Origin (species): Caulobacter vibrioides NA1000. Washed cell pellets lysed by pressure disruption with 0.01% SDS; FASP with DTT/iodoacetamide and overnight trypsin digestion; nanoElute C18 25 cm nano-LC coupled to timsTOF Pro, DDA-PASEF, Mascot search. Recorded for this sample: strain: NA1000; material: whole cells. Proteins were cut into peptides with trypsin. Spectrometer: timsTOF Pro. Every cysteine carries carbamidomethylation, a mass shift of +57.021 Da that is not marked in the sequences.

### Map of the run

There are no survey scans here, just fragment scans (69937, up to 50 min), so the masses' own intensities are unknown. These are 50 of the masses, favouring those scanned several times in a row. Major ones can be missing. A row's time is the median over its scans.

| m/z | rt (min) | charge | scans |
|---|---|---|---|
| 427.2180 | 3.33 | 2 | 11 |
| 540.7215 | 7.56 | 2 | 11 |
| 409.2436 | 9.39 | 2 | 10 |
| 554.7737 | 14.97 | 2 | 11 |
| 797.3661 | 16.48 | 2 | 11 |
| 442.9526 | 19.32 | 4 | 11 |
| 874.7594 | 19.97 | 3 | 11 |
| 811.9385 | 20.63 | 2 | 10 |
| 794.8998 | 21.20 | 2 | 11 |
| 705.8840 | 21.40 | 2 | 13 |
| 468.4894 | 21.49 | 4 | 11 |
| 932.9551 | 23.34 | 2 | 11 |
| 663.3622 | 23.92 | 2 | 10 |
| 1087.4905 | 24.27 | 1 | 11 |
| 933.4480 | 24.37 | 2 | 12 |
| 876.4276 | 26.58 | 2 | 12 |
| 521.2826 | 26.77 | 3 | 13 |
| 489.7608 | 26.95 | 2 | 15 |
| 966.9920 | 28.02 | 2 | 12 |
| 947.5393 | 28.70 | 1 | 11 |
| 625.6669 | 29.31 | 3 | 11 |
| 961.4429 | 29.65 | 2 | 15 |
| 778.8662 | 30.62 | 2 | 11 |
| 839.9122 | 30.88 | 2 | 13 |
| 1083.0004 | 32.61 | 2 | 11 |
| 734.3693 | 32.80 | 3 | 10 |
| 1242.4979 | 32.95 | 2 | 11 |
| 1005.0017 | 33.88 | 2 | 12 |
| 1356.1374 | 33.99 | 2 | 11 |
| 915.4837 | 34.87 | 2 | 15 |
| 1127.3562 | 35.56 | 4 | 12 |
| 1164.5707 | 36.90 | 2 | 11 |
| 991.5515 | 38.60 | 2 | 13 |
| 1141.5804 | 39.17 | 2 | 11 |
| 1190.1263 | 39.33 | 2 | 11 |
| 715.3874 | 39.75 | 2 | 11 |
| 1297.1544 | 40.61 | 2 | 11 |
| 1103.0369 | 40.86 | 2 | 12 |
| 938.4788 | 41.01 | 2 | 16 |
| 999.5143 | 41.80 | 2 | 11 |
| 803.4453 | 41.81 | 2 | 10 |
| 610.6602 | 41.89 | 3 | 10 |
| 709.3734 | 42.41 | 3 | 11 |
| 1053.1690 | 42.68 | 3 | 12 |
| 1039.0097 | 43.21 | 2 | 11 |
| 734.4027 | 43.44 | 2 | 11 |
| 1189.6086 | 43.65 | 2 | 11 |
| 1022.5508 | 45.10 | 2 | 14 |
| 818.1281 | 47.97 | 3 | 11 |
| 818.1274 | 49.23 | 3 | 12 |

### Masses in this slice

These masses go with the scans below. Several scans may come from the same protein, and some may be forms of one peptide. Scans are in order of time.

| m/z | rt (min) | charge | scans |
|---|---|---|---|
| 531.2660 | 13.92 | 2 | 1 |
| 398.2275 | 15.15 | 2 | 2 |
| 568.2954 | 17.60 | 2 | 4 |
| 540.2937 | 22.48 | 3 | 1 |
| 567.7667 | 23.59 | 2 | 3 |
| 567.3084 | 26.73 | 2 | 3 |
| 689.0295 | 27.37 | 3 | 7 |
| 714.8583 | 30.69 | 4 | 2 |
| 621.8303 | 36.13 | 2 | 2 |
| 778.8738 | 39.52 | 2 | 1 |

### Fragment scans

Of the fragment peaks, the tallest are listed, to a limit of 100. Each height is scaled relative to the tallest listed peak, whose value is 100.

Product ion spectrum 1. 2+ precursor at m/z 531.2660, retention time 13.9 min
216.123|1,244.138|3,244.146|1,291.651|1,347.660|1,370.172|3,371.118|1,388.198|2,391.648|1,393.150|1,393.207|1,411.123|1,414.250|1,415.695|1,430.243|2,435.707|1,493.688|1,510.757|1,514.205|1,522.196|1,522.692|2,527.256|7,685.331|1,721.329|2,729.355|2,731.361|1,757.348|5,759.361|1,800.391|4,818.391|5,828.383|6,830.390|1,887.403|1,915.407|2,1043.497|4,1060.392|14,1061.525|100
Best match: SRPADTEASK
Confidence: confident
Matched peaks: y(7) = 721.329, y(8) = 818.391, b(2) = 244.138, b(5) = 527.256, b(7) = 757.348, b(8) = 828.383, b(9) = 915.407, y(8)-H2O = 800.391, b(7)-H2O++ = 370.172, a(7) = 729.355, prec = 1061.525

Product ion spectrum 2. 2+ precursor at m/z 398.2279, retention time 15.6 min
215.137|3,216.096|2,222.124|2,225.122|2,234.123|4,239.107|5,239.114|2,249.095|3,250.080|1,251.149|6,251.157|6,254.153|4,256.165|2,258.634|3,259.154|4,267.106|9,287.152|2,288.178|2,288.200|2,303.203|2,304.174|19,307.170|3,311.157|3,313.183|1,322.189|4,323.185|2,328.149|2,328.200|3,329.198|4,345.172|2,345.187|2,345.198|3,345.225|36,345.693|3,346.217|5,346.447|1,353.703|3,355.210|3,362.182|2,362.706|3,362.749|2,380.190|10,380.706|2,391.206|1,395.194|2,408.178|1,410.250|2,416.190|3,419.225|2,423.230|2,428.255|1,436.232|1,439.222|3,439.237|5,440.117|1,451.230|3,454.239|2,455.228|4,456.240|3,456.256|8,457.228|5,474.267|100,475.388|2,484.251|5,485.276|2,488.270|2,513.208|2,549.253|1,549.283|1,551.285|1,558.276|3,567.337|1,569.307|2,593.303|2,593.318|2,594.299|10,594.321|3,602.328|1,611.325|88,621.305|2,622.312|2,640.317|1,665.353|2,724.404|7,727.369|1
Best match: ALHELGR
Confidence: probable
Matched peaks: y(3) = 345.225, y(4) = 474.267, y(5) = 611.325, y(6) = 724.404, y(6)++ = 362.706, b(3) = 322.189, b(4) = 451.230, y(3)-NH3 = 328.200, y(4)-H2O = 456.256, y(5)-H2O = 593.318, y(5)-NH3 = 594.299, y(6)-H2O++ = 353.703, b(3)-H2O = 304.174, internal-HE-CO = 239.114, internal-LH = 251.149, internal-HE = 267.106, internal-LHE-H2O = 362.182, internal-LHE = 380.190

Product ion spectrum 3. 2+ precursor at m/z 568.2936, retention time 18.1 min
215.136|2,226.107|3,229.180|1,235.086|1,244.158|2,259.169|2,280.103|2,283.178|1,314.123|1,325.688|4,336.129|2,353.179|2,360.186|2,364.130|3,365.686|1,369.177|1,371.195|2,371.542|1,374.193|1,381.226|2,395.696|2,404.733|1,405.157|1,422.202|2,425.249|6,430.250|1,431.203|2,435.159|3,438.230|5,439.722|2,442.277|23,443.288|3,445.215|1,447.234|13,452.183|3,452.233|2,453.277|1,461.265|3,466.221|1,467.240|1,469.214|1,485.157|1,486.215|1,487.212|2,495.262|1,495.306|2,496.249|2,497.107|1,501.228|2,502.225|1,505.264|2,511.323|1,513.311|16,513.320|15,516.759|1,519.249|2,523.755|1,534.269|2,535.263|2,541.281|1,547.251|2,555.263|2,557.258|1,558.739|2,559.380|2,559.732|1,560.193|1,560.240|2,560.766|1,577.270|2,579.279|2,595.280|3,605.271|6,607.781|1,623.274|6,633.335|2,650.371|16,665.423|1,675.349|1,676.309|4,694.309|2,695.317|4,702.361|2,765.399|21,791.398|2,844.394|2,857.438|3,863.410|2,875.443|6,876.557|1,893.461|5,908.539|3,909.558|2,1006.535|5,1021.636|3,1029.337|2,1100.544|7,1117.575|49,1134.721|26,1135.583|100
Best match: ELQDHAPAVR
Confidence: confident
Matched peaks: y(4) = 442.277, y(5) = 513.311, y(6) = 650.371, y(6)++ = 325.688, y(7) = 765.399, y(8) = 893.461, y(8)++ = 447.234, y(9) = 1006.535, b(3) = 371.195, b(4) = 486.215, b(5) = 623.274, b(6) = 694.309, y(4)-NH3 = 425.249, y(6)-NH3 = 633.335, y(7)-H2O++ = 374.193, y(8)-H2O = 875.443, y(8)-H2O++ = 438.230, y(9)-NH3++ = 495.262, b(3)-H2O = 353.179, b(5)-H2O = 605.271, b(6)-H2O = 676.309, b(8)-H2O = 844.394, a(2) = 215.136, a(5) = 595.280, prec = 1135.583

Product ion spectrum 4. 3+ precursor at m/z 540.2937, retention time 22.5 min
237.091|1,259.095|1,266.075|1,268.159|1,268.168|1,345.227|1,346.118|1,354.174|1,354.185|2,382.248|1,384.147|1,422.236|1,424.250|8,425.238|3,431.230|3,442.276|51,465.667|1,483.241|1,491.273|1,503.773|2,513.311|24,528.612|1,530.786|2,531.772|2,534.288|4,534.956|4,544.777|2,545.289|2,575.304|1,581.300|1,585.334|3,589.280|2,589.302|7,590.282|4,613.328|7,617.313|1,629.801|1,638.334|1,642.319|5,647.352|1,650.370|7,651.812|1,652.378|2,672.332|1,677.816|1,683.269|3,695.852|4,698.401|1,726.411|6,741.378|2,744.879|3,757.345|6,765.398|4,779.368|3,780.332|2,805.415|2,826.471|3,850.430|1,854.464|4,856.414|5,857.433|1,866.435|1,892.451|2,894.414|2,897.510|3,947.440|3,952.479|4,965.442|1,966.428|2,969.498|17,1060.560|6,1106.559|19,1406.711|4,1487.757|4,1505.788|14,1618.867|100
Compared with scan 3, the neutral mass is about 483.29 Da heavier. Recurring here: that scan's y(4), y(5), y(6) and y(7). Shifted by that mass: that scan's b(3) to 854.464 (b(7) here), b(4) to 969.498 (b(8) here), b(5) to 1106.559 (b(9) here).
Best match: IVDRELQDHAPAVR
Confidence: confident
Matched peaks: y(3) = 345.227, y(4) = 442.276, y(5) = 513.311, y(6) = 650.370, y(7) = 765.398, y(9)++ = 503.773, y(11)+++ = 431.230, y(12) = 1406.711, y(13) = 1505.788, b(5) = 613.328, b(6) = 726.411, b(7) = 854.464, b(8) = 969.498, b(9) = 1106.559, b(10)++ = 589.302, y(13)-H2O = 1487.757, y(13)-NH3++ = 744.879, b(8)-NH3 = 952.479, b(9)-H2O++ = 544.777, a(5) = 585.334, a(7) = 826.471, prec-H2O+++ = 534.288, prec = 1618.867

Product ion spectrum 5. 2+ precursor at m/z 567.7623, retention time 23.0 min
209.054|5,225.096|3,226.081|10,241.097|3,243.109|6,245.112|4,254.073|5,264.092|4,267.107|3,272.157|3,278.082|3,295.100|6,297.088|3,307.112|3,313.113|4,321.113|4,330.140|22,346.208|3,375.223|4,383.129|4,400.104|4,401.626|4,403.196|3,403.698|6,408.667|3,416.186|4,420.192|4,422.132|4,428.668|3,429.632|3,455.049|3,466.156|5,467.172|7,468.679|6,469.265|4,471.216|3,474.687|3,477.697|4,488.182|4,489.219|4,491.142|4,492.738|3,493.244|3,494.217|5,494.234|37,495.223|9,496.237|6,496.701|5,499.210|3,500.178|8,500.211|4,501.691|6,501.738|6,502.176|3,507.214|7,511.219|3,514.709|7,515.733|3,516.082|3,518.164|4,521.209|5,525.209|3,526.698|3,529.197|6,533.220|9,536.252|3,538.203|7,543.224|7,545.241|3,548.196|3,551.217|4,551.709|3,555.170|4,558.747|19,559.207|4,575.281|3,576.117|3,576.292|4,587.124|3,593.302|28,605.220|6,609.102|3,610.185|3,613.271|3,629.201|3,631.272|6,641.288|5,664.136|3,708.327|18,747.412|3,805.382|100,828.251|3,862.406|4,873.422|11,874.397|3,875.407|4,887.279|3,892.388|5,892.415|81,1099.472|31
Best match: NQSPDVGFDR
Confidence: confident
Matched peaks: y(4) = 494.234, y(5) = 593.302, y(6) = 708.327, y(7) = 805.382, y(7)++ = 403.196, y(8) = 892.415, b(2) = 243.109, b(3) = 330.140, b(6) = 641.288, y(8)-H2O = 874.397, y(9)-H2O++ = 501.738, b(2)-H2O = 225.096, b(2)-NH3 = 226.081, b(3)-NH3 = 313.113, internal-PDVGFD = 631.272

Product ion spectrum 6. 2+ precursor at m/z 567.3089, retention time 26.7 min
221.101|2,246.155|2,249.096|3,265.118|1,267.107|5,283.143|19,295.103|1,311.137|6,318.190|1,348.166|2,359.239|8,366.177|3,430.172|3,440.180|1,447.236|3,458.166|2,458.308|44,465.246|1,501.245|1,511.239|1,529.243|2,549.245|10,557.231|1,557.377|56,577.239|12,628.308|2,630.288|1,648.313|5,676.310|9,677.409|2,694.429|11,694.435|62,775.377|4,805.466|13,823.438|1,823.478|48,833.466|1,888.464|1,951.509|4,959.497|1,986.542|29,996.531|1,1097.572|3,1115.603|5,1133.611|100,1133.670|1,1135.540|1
Best match: AGAQGAGYVALR
Confidence: likely
Matched peaks: y(3) = 359.239, y(4) = 458.308, b(8) = 676.310, b(9) = 775.377, b(11) = 959.497, b(4)-NH3 = 311.137, a(8) = 648.313, prec = 1133.611

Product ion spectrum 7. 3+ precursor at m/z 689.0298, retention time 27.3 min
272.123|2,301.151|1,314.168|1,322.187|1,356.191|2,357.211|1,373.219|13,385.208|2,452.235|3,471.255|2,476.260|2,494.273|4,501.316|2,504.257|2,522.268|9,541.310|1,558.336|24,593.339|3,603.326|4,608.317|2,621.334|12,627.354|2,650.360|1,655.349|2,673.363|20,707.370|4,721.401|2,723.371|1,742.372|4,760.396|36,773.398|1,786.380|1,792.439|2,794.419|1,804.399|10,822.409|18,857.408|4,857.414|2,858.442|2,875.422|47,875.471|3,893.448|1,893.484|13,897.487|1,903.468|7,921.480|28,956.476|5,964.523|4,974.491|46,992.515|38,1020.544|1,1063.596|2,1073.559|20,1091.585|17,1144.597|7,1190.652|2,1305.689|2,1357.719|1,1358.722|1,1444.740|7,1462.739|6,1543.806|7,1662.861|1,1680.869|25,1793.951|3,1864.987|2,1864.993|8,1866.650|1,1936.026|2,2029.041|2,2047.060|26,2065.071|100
Best match: unknown
Seems to contain ions of: EAALHVSNVAVVDSNGKPTR/3 at m/z 688.70, with b(3) = 272.123, y(3) = 373.219, b(4) = 385.208, y(4) = 501.316, b(5) = 522.268, y(5) = 558.336, b(6) = 621.334, b(8) = 822.409, b(9) = 921.480, b(10) = 992.515, b(11) = 1091.585, b(12) = 1190.652

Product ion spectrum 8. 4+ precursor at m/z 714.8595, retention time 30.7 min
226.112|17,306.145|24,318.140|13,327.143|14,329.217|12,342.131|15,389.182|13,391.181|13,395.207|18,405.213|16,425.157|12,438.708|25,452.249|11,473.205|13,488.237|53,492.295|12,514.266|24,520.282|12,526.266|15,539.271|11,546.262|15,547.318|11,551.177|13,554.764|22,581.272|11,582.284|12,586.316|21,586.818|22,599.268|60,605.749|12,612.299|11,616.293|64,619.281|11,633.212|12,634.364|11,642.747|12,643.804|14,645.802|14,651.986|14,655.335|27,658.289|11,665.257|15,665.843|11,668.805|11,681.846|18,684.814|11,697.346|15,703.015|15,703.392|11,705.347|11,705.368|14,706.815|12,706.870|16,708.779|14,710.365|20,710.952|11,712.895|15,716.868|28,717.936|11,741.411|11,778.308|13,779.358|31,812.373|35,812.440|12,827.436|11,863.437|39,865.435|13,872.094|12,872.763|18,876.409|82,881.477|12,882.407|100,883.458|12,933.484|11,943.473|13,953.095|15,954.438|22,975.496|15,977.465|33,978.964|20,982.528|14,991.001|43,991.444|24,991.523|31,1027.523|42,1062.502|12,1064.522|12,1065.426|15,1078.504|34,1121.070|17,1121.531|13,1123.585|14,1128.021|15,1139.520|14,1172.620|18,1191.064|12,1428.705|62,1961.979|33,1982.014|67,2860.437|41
Best match: ELSKPGYKPATIHIGGDTDPYQPDEK
Confidence: probable
Matched peaks: y(3) = 391.181, y(4) = 488.237, y(5) = 616.293, y(6) = 779.358, y(7) = 876.409, y(7)++ = 438.708, y(8) = 991.444, y(18)++ = 977.465, y(18)+++ = 651.986, y(24)+++ = 872.094, b(8)++ = 452.249, b(11) = 1172.620, b(11)++ = 586.818, b(18)++ = 933.484, b(19)++ = 991.001, b(21)++ = 1121.070, y(5)-NH3 = 599.268, y(22)-H2O++ = 1191.064, b(9)-H2O = 982.528, b(12)-H2O++ = 634.364, prec-H2O++++ = 710.365, prec++ = 1428.705, internal-LSK = 329.217, internal-PDE = 342.131, internal-PYQ = 389.182

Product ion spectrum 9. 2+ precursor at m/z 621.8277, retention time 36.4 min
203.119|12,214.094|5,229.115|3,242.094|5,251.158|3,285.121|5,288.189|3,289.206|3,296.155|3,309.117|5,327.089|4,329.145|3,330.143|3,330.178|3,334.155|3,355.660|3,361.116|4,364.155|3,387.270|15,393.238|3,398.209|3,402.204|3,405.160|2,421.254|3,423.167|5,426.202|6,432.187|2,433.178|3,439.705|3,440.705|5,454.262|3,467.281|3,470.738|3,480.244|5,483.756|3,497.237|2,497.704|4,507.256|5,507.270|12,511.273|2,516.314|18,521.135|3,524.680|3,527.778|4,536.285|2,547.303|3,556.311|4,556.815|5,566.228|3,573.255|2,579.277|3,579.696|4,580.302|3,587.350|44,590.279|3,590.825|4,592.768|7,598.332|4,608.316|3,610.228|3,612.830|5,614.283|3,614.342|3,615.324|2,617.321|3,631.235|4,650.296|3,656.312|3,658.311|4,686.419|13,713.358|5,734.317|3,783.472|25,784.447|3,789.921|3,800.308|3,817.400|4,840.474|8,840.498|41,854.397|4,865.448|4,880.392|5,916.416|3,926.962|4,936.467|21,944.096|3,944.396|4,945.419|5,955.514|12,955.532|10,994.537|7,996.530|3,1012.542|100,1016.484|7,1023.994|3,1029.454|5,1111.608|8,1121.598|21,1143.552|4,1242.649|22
Best match: MVGDGPVAEVLR
Confidence: confident
Matched peaks: y(3) = 387.270, y(4) = 516.314, y(5) = 587.350, y(6) = 686.419, y(7) = 783.472, y(8) = 840.498, y(9) = 955.514, y(10) = 1012.542, y(11) = 1111.608, y(11)++ = 556.311, b(7) = 656.312, y(10)-H2O = 994.537, y(11)-H2O++ = 547.303, a(2) = 203.119, prec-H2O++ = 612.830, prec = 1242.649, internal-VGDG = 329.145, y(11)++ M+1 = 556.815

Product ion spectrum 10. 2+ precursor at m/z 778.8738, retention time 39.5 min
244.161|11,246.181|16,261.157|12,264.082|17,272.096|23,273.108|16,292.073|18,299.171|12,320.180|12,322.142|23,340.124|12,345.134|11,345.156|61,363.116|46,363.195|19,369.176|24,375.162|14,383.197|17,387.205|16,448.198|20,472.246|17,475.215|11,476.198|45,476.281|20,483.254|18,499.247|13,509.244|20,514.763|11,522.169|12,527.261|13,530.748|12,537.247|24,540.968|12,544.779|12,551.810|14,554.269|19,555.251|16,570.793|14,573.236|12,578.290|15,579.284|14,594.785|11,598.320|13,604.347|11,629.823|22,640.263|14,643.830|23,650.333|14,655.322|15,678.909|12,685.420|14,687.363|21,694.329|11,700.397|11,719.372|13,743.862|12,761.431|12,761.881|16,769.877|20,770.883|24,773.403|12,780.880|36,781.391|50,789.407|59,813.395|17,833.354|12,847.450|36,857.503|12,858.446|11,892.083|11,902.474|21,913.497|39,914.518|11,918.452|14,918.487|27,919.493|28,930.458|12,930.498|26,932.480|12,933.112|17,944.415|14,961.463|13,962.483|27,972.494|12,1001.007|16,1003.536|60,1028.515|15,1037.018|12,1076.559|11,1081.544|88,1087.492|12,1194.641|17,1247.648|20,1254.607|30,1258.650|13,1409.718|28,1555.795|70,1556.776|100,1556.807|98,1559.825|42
Best match: MCALYAEELITSR
Confidence: confident
Matched peaks: y(3) = 363.195, y(4) = 476.281, y(7) = 847.450, y(8) = 918.487, y(9) = 1081.544, y(10) = 1194.641, b(2) = 292.073, b(3) = 363.116, b(4) = 476.198, y(6)-H2O = 700.397, y(11)-H2O = 1247.648, a(2) = 264.082, prec-H2O++ = 769.877, y(8) M+1 = 919.493

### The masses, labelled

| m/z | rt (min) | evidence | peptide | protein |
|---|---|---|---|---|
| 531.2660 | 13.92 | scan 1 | SRPADTEASK | ntrC |
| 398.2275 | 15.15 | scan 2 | ALHELGR | ntrC |
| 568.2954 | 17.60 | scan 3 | ELQDHAPAVR | ntrC |
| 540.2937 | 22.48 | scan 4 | IVDRELQDHAPAVR | ntrC |
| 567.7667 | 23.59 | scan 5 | NQSPDVGFDR | Radical SAM superfamily protein (A0A0H3C991) |
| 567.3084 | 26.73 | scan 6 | AGAQGAGYVALR (uncertain) | a variant or close relative of Radical SAM superfamily protein (A0A0H3C991), if the peptide is right |
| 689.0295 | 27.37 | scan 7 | not assigned | - |
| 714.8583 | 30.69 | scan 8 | ELSKPGYKPATIHIGGDTDPYQPDEK | Radical SAM superfamily protein (A0A0H3C991) |
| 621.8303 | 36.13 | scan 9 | MVGDGPVAEVLR | Radical SAM superfamily protein (A0A0H3C991) |
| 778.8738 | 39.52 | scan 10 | MCALYAEELITSR | ntrC |

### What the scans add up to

- Scans 1, 2, 3, 4 and 10: 5 peptides of DNA-binding transcriptional regulator NtrC (ntrC, A0A0H3C8A1). These scans cover residues 122-131, 184-190 and 361-387 of its 473 residues.
- Scans 5, 8 and 9: 3 peptides of Radical SAM superfamily protein (CCNA_01391, A0A0H3C991). These scans cover residues 61-70, 119-144 and 311-322 of its 360 residues. Scan 6 may belong here too.